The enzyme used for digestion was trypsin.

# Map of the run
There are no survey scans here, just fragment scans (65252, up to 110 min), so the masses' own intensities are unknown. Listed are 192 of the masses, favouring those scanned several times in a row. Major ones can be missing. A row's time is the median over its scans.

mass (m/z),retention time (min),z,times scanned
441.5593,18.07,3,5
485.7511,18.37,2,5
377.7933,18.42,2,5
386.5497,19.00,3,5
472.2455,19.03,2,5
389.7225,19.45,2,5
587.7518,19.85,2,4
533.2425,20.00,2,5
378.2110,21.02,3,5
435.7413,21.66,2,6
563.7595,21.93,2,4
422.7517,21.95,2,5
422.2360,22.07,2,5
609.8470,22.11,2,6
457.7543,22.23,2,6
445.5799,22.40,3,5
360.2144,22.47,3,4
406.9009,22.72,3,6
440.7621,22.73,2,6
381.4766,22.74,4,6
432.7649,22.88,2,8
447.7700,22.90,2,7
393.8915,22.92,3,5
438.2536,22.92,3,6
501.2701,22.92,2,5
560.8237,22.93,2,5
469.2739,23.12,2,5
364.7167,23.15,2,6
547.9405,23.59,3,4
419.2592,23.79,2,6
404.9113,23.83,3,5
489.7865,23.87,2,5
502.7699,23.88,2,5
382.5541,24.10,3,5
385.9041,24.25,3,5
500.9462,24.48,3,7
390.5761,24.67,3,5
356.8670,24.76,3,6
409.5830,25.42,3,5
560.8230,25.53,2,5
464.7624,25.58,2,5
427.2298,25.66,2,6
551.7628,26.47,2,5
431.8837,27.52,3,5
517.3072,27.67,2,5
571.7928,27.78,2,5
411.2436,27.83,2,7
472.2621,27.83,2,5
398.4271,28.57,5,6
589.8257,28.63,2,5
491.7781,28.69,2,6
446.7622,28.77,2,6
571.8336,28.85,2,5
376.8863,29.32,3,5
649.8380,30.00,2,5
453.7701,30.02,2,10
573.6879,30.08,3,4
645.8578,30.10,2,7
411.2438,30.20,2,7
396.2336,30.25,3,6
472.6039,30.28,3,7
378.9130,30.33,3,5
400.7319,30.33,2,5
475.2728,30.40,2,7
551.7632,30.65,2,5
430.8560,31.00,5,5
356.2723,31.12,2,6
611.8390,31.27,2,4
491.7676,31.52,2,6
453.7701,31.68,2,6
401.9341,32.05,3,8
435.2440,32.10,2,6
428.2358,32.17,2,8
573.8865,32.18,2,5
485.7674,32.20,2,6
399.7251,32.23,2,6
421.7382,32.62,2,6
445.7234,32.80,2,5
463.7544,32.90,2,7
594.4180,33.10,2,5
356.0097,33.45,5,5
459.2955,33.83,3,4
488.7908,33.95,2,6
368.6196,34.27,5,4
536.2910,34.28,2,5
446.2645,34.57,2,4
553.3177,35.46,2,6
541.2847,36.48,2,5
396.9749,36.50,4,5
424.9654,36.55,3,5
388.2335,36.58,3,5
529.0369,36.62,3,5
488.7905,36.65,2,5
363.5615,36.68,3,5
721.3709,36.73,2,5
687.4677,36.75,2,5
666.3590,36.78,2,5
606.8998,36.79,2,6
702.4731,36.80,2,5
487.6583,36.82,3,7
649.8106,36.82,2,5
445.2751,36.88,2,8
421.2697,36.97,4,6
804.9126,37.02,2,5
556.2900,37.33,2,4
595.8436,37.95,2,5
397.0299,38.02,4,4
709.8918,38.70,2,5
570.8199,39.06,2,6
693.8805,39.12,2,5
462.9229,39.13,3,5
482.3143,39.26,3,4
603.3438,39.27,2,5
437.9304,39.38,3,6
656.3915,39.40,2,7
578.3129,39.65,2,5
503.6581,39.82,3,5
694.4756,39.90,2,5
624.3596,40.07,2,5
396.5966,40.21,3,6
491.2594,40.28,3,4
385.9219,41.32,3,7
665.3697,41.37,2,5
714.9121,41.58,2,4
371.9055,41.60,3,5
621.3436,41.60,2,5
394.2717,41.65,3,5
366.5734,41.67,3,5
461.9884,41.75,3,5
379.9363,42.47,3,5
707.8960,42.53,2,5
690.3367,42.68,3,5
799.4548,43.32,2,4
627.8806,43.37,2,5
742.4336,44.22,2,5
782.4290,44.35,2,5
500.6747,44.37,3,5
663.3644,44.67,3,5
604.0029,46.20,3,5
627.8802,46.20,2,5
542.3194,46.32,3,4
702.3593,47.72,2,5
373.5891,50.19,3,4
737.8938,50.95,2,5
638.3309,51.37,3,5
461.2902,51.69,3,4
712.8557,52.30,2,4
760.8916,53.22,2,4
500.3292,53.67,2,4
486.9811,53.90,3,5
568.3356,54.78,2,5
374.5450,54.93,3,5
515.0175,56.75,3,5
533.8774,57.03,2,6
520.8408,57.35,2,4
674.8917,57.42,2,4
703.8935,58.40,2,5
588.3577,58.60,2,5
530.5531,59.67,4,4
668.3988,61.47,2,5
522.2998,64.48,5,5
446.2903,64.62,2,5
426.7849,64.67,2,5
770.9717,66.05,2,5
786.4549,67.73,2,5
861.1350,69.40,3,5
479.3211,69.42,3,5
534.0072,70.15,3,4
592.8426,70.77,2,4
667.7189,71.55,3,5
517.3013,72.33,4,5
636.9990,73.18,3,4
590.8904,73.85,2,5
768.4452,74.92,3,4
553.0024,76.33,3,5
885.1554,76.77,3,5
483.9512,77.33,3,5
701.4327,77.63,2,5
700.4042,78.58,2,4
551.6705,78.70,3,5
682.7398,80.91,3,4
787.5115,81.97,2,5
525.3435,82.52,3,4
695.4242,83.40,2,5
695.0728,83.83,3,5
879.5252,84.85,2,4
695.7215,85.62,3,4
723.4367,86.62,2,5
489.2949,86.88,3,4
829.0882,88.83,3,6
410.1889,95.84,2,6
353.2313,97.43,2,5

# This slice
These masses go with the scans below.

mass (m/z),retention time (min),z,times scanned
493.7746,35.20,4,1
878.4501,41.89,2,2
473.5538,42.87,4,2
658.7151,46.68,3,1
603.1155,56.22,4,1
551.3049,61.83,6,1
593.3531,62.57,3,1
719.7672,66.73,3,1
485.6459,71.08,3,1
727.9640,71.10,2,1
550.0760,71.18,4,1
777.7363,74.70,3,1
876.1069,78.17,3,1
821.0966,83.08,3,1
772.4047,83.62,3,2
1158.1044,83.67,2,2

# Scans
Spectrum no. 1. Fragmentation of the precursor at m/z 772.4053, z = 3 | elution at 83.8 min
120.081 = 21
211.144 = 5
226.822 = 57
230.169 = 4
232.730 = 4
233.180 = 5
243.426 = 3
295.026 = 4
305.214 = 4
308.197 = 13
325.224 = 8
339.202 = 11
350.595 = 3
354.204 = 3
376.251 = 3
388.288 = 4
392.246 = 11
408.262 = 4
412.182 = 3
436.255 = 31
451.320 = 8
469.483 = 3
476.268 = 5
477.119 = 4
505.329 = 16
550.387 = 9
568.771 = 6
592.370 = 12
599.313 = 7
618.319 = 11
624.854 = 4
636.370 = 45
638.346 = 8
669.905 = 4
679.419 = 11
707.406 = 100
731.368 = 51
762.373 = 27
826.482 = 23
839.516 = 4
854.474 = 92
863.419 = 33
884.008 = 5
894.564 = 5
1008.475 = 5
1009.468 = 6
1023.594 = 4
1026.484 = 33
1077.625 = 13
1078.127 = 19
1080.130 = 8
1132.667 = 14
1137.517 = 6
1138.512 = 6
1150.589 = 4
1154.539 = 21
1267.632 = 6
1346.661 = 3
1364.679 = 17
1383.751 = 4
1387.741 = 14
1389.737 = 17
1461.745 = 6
First choice: (+304.21)-SLMAFPPLQYTGSPSTASR
Conf.: firm, 99%
Also possible: -
Peaks accounted for: 707.406 (b4); 854.474 (b5); 731.368 (y14^2); 636.370 (b3); 1026.484 (y10); 863.419 (y9); 436.255 (int. PPLQ); 762.373 (y8); 826.482 (a5); 120.081 (Imm-F); 1154.539 (y11); 1364.679 (y13); 505.329 (b2); 308.197 (int. PPL); 618.319 (y6); 392.246 (b1); 339.202 (int. PLQ); 599.313 (int. PPLQY); 568.771 (y11-H2O^2); 1267.632 (y12); 1138.512 (y11-NH3+i); 1137.517 (y11-NH3); 211.144 (int. PL); 1008.475 (y10-H2O); 305.214 (intact tag); 1346.661 (y13-H2O)

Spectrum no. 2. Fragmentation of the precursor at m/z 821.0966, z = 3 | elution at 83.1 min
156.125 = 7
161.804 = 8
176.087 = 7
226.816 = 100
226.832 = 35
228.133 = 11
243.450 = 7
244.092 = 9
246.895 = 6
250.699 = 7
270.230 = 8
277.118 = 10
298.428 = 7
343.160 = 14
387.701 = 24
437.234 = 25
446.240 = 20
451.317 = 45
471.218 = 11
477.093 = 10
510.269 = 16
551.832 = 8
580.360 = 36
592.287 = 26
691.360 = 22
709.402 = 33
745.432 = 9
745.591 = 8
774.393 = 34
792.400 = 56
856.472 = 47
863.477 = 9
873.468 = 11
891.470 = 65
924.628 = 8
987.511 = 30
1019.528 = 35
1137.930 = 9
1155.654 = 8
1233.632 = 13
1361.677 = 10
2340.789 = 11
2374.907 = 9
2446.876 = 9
First choice: (+304.21)-GDDVTVQVDQIMFEEK(+304.21)
Conf.: firm, 99%
Also possible: -
Peaks accounted for: 891.470 (b6); 792.400 (b5); 856.472 (y4); 451.317 (y1); 580.360 (y2); 1019.528 (b7); 774.393 (b5-H2O); 709.402 (y3); 987.511 (y5); 592.287 (b3); 691.360 (b4); 343.160 (int. QVD); 1233.632 (b9); 873.468 (b6-H2O); 471.218 (int. QVDQ); 228.133 (int. VQ); 277.118 (int. FE); 1361.677 (b10); 244.092 (int. DQ); 863.477 (a6)

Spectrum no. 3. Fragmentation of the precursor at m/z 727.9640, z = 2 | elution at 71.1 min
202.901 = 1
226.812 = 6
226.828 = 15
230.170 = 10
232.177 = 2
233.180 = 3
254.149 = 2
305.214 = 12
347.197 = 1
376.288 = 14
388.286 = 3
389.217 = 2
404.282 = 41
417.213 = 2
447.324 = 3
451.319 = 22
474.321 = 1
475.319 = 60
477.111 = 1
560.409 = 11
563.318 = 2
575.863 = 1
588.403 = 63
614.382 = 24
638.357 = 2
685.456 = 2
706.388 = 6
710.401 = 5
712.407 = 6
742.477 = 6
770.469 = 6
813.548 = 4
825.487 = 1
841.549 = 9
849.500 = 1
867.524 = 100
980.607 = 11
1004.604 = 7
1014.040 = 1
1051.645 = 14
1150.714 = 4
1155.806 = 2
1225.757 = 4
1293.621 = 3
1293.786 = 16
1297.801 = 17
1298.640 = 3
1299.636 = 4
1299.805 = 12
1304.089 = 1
First choice: (+304.21)-VALPGVYK(+304.21)
Conf.: firm, 99%
Also possible: -
Peaks accounted for: 867.524 (y5); 588.403 (b3); 475.319 (b2); 404.282 (b1); 614.382 (y2); 451.319 (y1); 376.288 (a1); 1051.645 (y7); 305.214 (intact tag); 980.607 (y6); 560.409 (a3); 841.549 (b6); 1004.604 (b7); 770.469 (y4); 742.477 (b5); 813.548 (a6); 447.324 (a2); 254.149 (int. PGV); 685.456 (b4); 417.213 (int. PGVY)

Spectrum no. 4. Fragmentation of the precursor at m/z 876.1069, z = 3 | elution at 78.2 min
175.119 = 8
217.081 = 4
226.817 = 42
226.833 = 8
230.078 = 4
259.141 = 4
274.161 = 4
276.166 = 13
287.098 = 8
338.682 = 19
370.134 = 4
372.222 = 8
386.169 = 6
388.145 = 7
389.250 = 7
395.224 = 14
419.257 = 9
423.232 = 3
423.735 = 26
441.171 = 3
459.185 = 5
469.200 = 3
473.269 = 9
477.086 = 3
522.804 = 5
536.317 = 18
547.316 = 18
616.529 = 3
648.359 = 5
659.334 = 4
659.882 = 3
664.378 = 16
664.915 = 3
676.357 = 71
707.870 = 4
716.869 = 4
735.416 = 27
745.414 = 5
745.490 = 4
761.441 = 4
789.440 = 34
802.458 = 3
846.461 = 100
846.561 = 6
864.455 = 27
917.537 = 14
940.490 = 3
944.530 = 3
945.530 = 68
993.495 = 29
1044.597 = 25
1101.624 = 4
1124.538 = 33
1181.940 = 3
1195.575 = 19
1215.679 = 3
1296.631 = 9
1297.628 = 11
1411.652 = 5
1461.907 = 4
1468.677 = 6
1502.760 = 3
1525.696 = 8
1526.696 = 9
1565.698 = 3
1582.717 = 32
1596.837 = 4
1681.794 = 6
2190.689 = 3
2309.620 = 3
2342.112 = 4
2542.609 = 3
First choice: (+304.21)-NQEIGVVGGGDTAMEEAQFLTR
Conf.: firm, 99%
Also possible: -
Peaks accounted for: 846.461 (b5); 676.357 (b3); 945.530 (b6); 789.440 (b4); 1124.538 (y9); 1582.717 (y15); 993.495 (y8); 735.416 (y6); 864.455 (y7); 1044.597 (b7); 1195.575 (y10); 547.316 (b2); 536.317 (y4); 664.378 (y5); 917.537 (a6); 276.166 (y2); 1297.628 (y11+i); 1526.696 (y14+i); 1296.631 (y11); 419.257 (b1); 287.098 (int. GGGD); 175.119 (y1); 372.222 (y3-NH3); 1525.696 (y14); 389.250 (y3); 1468.677 (y13); 1681.794 (y16); 648.359 (a3); 1411.652 (y12); 1101.624 (b8); 230.078 (int. GGD); 217.081 (int. DT); 259.141 (y2-NH3); 659.334 (b3-NH3); 1565.698 (y15-NH3); 1215.679 (b10); 1502.760 (b13)

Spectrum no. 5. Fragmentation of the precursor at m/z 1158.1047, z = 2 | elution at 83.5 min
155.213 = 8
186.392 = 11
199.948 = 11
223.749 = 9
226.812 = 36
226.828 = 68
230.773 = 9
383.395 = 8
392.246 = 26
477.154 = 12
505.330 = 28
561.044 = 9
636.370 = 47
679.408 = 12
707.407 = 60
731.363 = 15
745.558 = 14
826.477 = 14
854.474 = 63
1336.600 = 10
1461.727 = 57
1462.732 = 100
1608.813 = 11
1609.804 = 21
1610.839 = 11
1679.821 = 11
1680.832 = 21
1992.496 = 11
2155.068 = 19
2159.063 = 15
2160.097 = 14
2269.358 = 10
Same neutral mass as scan 1, at another charge and at about the same time. The peaks in common include that scan's b1, b2, b3, b4, b5 and y14^2.
First choice: (+304.21)-SLMAFPPLQYTGSPSTASR
Conf.: good, 90%
Also possible: -
Peaks accounted for: 1462.732 (y14+i); 854.474 (b5); 707.407 (b4); 1461.727 (y14); 636.370 (b3); 505.330 (b2); 392.246 (b1); 1609.804 (y15+i); 1680.832 (y16+i); 731.363 (y14^2); 826.477 (a5); 679.408 (a4); 1608.813 (y15); 1610.839 (b12); 1679.821 (y16)

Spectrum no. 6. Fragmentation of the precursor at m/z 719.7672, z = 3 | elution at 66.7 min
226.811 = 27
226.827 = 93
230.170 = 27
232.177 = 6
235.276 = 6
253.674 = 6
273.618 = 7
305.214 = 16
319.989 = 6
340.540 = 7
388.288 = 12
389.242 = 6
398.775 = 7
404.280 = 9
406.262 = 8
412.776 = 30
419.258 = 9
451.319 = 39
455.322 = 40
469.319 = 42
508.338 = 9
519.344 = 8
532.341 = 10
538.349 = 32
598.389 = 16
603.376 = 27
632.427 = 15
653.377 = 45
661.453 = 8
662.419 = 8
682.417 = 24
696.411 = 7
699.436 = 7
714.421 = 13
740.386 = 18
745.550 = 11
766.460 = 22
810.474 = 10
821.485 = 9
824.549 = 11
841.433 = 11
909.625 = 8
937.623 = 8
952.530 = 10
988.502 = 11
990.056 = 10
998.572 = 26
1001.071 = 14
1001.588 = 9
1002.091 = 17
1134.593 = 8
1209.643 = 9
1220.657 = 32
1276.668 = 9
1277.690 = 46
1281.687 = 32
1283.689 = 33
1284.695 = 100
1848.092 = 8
First choice: (+304.21)-K(+304.21)SIPGNWIDSK(+304.21)
Conf.: firm, 99%
Also possible: -
Peaks accounted for: 653.377 (y3); 469.319 (b3^2); 451.319 (y1); 1220.657 (y8); 538.349 (y2); 412.776 (b2^2); 603.376 (b6^2); 766.460 (y4); 305.214 (intact tag); 824.549 (b2); 810.474 (b9^2); 952.530 (y5); 937.623 (b3); 909.625 (a3); 696.411 (b7^2)

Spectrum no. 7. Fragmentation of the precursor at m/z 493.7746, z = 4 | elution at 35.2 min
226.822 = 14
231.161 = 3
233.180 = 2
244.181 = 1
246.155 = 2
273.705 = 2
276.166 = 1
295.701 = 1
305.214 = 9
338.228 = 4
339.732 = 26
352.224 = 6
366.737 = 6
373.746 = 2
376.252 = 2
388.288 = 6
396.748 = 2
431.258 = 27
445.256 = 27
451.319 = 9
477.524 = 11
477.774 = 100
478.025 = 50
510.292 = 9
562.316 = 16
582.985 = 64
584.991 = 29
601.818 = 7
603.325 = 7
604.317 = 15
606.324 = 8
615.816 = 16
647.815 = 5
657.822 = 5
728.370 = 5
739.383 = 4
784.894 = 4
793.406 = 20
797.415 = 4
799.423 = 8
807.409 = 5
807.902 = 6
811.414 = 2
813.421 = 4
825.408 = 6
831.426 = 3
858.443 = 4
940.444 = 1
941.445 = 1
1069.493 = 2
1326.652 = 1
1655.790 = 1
First choice: (+304.21)-RIEADM(+15.99)EEARK(+304.21)
Conf.: good, 95%
Also possible: -
Peaks accounted for: 477.774 (precursor-CH4SO^4); 478.025 (precursor-CH4SO^4+i); 445.256 (b5^2); 339.732 (y3^2); 226.822 (y3^3); 305.214 (intact tag); 451.319 (y1); 352.224 (b3^2); 647.815 (b8^2); 231.161 (b1^2); 295.701 (y2-NH3^2)

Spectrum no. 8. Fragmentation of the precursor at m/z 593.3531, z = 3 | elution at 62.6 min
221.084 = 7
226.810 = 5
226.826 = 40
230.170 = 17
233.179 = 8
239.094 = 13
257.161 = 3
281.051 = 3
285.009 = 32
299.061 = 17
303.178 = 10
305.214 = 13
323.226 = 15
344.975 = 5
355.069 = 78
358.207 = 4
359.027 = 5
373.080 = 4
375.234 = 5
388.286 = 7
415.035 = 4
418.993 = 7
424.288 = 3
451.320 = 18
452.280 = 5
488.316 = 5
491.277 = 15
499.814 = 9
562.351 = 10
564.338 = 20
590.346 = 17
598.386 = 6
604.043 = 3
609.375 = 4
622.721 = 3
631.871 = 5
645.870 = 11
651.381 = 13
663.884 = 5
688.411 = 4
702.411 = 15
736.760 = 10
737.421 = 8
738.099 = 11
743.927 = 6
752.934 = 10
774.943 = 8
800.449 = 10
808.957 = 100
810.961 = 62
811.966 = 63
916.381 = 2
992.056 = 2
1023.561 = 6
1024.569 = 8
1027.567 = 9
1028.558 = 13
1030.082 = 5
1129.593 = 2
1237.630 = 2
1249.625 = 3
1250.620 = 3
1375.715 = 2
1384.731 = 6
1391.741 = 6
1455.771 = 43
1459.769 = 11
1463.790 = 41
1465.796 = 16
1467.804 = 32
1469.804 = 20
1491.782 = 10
First choice: (+304.21)-FNK(+304.21)EYLTVR
Conf.: good, 90%
Also possible: -
Peaks accounted for: 564.338 (b4^2); 702.411 (b6^2); 305.214 (intact tag); 651.381 (y5); 645.870 (b5^2); 752.934 (b7^2); 499.814 (b3^2); 743.927 (b7-H2O^2); 452.280 (b1); 375.234 (y3); 663.884 (y8^2); 488.316 (y4); 358.207 (y3-NH3); 257.161 (y2-NH3); 424.288 (a1)

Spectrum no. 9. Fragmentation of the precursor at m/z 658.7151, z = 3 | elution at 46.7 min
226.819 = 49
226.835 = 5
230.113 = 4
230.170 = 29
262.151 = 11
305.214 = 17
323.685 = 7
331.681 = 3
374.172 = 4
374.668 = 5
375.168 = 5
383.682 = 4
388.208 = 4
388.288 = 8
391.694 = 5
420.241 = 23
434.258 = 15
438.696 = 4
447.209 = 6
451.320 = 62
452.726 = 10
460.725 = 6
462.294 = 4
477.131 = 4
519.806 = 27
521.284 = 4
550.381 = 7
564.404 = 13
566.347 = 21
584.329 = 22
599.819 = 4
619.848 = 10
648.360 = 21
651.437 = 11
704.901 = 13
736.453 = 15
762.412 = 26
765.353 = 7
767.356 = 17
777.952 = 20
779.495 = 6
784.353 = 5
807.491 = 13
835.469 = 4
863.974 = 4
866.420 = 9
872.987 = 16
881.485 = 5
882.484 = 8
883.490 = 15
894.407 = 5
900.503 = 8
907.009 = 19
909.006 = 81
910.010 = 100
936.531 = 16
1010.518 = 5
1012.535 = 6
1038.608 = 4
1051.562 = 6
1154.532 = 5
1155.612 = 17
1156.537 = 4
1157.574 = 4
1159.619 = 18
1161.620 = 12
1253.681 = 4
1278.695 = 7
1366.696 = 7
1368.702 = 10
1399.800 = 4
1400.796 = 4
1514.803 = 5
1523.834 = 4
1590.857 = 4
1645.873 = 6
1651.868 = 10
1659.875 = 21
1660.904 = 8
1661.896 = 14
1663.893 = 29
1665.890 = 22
First choice: (+304.21)-DAK(+304.21)DQ(+0.98)AGIDK(+304.21)
Conf.: firm, 99%
Also possible: -
Peaks accounted for: 451.320 (y1); 519.806 (b4^2); 762.412 (b9^2); 420.241 (b1); 584.329 (b5^2); 566.347 (y2); 648.360 (b7^2); 777.952 (y9^2); 305.214 (intact tag); 936.531 (y6); 736.453 (y4); 807.491 (y5); 704.901 (b8^2); 619.848 (b6^2); 1051.562 (y7); 1038.608 (b4); 462.294 (b3^2)

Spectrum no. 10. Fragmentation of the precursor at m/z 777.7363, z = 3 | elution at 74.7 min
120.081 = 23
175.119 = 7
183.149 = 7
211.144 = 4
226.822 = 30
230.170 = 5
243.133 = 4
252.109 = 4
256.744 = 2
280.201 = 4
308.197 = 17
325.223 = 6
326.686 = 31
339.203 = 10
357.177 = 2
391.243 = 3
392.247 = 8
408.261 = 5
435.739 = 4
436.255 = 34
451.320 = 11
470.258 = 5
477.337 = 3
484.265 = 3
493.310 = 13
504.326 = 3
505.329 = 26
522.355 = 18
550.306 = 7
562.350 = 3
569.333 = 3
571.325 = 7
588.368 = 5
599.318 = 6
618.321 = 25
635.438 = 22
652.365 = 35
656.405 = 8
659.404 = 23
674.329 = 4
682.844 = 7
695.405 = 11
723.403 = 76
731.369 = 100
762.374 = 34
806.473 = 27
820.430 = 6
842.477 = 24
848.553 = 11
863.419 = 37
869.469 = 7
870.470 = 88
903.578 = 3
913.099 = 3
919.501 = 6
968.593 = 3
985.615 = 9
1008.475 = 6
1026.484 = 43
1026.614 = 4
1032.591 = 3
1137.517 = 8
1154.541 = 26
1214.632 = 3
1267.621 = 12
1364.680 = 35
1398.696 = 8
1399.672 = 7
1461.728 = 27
Against scan 5, this peptide measures about 15.99 Da heavier. The peaks in common include that scan's b1, b2, y14 and y14^2. Shifted by that mass: scan 5's b3 to 652.365, b4 to 723.403, b5 to 870.470.
First choice: (+304.21)-SLM(+15.99)AFPPLQYTGSPSTASR
Conf.: firm, 99%
Also possible: -
Peaks accounted for: 731.369 (y14^2); 870.470 (b5); 723.403 (b4); 1026.484 (y10); 863.419 (y9); 652.365 (b3); 1364.680 (y13); 762.374 (y8); 436.255 (int. PPLQ); 1461.728 (y14); 806.473 (b5-CH4SO); 1154.541 (y11); 505.329 (b2); 618.321 (y6); 842.477 (a5); 120.081 (Imm-F); 659.404 (b4-CH4SO); 308.197 (int. PPL); 1267.621 (y12); 695.405 (a4); 339.203 (int. PLQ); 392.247 (b1); 1137.517 (y11-NH3); 183.149 (int. PL-CO); 175.119 (y1); 682.844 (y13^2); 599.318 (int. PPLQY); 1008.475 (y10-H2O); 588.368 (b3-CH4SO); 674.329 (y13-NH3^2); 211.144 (int. PL); 477.337 (a2); 357.177 (int. PSTA)

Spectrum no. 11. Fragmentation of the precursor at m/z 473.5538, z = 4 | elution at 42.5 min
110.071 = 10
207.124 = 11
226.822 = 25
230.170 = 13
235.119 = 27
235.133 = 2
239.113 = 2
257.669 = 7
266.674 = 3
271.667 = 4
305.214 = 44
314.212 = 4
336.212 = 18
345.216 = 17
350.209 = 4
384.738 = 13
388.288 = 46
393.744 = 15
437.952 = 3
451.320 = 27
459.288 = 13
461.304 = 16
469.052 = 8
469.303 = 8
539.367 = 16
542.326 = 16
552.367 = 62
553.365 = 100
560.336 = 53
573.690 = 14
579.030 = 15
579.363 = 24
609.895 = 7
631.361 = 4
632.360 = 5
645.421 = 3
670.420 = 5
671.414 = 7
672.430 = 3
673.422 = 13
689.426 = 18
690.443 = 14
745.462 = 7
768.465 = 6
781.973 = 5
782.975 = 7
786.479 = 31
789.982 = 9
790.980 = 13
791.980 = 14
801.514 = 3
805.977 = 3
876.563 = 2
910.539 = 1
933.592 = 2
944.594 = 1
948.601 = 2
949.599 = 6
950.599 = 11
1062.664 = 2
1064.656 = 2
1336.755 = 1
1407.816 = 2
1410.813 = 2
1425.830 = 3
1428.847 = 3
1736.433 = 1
First choice: (+304.21)-PGTIK(+304.21)PHTK(+304.21)
Conf.: firm, 99%
Also possible: -
Peaks accounted for: 553.365 (b5^2); 552.367 (y2); 560.336 (b3); 305.214 (intact tag); 786.479 (y4); 235.119 (int. PH); 451.320 (y1); 689.426 (y3); 336.212 (y3-H2O^2); 345.216 (y3^2); 542.326 (b3-H2O); 393.744 (y4^2); 459.288 (b2); 384.738 (y4-H2O^2); 673.422 (b4); 207.124 (int. PH-CO); 110.071 (Imm-H); 469.052 (precursor-H2O^4); 469.303 (precursor-H2O^4+i); 609.895 (y5^2); 671.414 (y3-H2O); 768.465 (y4-H2O); 670.420 (b7^2); 645.421 (a4); 239.113 (int. HT)

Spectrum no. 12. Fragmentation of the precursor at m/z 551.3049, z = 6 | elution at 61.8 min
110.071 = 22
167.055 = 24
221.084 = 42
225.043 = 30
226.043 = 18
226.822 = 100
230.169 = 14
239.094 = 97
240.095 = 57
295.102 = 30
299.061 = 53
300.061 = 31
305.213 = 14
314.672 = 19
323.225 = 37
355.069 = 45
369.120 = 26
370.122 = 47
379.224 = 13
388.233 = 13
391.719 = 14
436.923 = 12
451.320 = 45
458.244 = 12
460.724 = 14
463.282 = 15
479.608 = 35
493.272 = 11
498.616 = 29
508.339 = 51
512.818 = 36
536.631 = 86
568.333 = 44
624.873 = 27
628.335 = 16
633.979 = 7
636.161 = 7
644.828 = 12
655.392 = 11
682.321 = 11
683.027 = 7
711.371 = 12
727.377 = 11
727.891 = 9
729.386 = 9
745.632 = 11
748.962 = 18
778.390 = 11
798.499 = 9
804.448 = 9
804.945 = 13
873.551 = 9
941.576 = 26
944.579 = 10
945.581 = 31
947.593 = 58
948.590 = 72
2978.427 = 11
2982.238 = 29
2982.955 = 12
First choice: no reliable match

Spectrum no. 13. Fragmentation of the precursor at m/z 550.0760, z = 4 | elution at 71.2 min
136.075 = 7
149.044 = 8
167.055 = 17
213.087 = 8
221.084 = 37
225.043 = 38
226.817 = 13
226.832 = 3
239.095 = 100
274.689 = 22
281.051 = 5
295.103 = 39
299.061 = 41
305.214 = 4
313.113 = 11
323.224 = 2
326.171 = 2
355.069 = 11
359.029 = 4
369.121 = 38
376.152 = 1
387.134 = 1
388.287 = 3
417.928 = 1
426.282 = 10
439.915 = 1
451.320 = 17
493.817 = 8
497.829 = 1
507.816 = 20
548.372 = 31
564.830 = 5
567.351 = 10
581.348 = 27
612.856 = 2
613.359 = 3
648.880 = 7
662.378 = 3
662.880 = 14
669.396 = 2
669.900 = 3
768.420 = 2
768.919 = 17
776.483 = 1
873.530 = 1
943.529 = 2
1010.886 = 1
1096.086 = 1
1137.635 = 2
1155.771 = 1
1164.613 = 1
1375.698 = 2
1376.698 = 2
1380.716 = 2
First choice: (+304.21)-K(+304.21)NYFYPDLPK(+304.21)
Conf.: firm, 99%
Also possible: -
Peaks accounted for: 548.372 (y2); 581.348 (b4^2); 274.689 (y2^2); 507.816 (b3^2); 768.919 (b7^2); 451.320 (y1); 662.880 (b5^2); 426.282 (b2^2); 136.075 (Imm-Y); 305.214 (intact tag); 326.171 (int. PDL); 873.530 (y5); 376.152 (int. YPD); 776.483 (y4)

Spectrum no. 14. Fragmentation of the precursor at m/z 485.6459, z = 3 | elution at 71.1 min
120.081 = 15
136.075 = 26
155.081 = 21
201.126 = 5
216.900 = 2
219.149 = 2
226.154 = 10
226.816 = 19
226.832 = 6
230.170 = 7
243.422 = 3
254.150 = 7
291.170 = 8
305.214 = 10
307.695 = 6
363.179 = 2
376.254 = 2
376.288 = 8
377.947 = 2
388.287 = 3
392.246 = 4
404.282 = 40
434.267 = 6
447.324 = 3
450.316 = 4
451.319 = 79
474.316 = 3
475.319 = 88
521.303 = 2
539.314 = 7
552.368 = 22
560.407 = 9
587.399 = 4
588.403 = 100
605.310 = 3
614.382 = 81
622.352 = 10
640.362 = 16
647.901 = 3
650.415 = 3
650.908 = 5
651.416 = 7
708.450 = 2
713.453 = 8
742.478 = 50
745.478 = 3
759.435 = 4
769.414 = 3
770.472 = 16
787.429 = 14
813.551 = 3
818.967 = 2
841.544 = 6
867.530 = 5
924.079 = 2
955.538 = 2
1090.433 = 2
Same neutral mass as scan 3, in a different charge state and at about the same time. Recurring here: scan 3's b2, b3, b5, b6, y1, y2, y4 and y5.
First choice: (+304.21)-VALPGVYK(+304.21)
Conf.: firm, 99%
Also possible: -
Peaks accounted for: 588.403 (b3); 475.319 (b2); 614.382 (y2); 451.319 (y1); 742.478 (b5); 404.282 (b1); 136.075 (Imm-Y); 155.081 (int. PG); 770.472 (y4); 305.214 (intact tag); 560.407 (a3); 713.453 (y3); 376.288 (a1); 254.150 (int. PGV); 841.544 (b6); 434.267 (y5^2); 307.695 (y2^2); 867.530 (y5); 447.324 (a2); 813.551 (a6)

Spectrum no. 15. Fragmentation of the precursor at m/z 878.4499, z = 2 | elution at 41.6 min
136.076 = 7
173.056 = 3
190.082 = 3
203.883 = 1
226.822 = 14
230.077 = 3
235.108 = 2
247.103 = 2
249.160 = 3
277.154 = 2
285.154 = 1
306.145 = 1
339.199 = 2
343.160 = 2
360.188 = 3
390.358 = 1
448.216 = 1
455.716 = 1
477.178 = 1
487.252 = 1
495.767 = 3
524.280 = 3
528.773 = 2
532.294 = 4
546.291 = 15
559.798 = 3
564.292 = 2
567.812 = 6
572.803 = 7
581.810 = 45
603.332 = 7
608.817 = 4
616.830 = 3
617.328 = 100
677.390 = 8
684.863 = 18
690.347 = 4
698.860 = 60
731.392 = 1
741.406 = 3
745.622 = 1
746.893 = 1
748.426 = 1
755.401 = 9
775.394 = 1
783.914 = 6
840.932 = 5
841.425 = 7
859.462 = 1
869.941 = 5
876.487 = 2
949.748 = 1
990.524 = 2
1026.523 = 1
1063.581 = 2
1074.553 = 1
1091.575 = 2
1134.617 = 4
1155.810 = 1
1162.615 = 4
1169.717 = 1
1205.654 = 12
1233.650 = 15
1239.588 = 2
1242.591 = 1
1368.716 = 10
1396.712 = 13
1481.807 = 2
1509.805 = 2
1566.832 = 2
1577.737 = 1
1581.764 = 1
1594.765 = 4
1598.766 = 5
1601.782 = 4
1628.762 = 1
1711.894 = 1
First choice: (+304.21)-RTDAQNTAAYIGNG
Conf.: firm, 99%
Also possible: -
Peaks accounted for: 617.328 (b9^2); 698.860 (b10^2); 581.810 (b8^2); 546.291 (b7^2); 1233.650 (b9); 1396.712 (b10); 1205.654 (a9); 1368.716 (a10); 755.401 (b11^2); 677.390 (b3); 572.803 (b8-H2O^2); 136.076 (Imm-Y); 783.914 (b12^2); 840.932 (b13^2); 869.941 (precursor-NH3^2); 1162.615 (b8); 608.817 (b9-NH3^2); 1134.617 (a8); 690.347 (b10-NH3^2); 249.160 (int. YI-CO); 190.082 (y2); 360.188 (y4); 173.056 (y2-NH3); 230.077 (y3-NH3); 1091.575 (b7); 1481.807 (a11); 277.154 (int. YI); 343.160 (y4-NH3); 247.103 (y3); 876.487 (b5); 990.524 (b6); 1063.581 (a7); 1509.805 (b11); 235.108 (int. AY); 285.154 (int. IGN); 859.462 (b5-NH3); 746.893 (b11-NH3^2); 748.426 (b4); 448.216 (int. YIGN); 306.145 (int. AAY); 775.394 (b12-NH3^2); 1074.553 (b7-NH3)

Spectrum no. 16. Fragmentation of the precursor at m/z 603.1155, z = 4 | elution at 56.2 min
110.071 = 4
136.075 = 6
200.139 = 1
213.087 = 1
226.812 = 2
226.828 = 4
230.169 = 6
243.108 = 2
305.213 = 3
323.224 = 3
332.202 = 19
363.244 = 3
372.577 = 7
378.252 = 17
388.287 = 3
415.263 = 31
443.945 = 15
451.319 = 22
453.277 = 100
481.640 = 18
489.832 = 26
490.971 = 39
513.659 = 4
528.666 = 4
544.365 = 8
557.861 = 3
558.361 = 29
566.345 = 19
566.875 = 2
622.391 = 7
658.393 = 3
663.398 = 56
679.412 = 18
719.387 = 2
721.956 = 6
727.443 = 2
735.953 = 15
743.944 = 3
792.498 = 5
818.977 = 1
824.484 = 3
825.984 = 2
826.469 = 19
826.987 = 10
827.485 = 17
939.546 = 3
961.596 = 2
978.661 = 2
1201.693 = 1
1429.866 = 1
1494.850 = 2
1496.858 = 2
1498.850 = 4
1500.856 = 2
First choice: (+304.21)-K(+304.21)LQHQNLLYPDK(+304.21)
Conf.: firm, 99%
Also possible: -
Peaks accounted for: 453.277 (b6^3); 663.398 (y3); 490.971 (b7^3); 415.263 (b5^3); 558.361 (b4^2); 489.832 (b3^2); 451.319 (y1); 332.202 (y3^2); 566.345 (y2); 679.412 (b6^2); 735.953 (b7^2); 372.577 (b4^3); 622.391 (b5^2); 136.075 (Imm-Y); 792.498 (b8^2); 110.071 (Imm-H); 528.666 (b8^3); 305.213 (intact tag); 939.546 (y5); 243.108 (int. QN); 978.661 (b3); 727.443 (b7-NH3^2); 213.087 (int. PD)

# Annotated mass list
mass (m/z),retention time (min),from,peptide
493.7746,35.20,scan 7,(+304.21)-RIEADM(+15.99)EEARK(+304.21)
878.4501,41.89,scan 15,(+304.21)-RTDAQNTAAYIGNG
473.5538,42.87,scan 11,(+304.21)-PGTIK(+304.21)PHTK(+304.21)
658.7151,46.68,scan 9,(+304.21)-DAK(+304.21)DQ(+0.98)AGIDK(+304.21)
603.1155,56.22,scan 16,(+304.21)-K(+304.21)LQHQNLLYPDK(+304.21)
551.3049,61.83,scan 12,unassigned
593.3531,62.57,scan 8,(+304.21)-FNK(+304.21)EYLTVR
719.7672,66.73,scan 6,(+304.21)-K(+304.21)SIPGNWIDSK(+304.21)
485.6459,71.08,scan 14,(+304.21)-VALPGVYK(+304.21)
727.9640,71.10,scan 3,(+304.21)-VALPGVYK(+304.21)
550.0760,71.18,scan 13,(+304.21)-K(+304.21)NYFYPDLPK(+304.21)
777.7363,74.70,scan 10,(+304.21)-SLM(+15.99)AFPPLQYTGSPSTASR
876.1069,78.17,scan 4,(+304.21)-NQEIGVVGGGDTAMEEAQFLTR
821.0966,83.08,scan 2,(+304.21)-GDDVTVQVDQIMFEEK(+304.21)
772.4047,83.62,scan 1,(+304.21)-SLMAFPPLQYTGSPSTASR
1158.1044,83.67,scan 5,(+304.21)-SLMAFPPLQYTGSPSTASR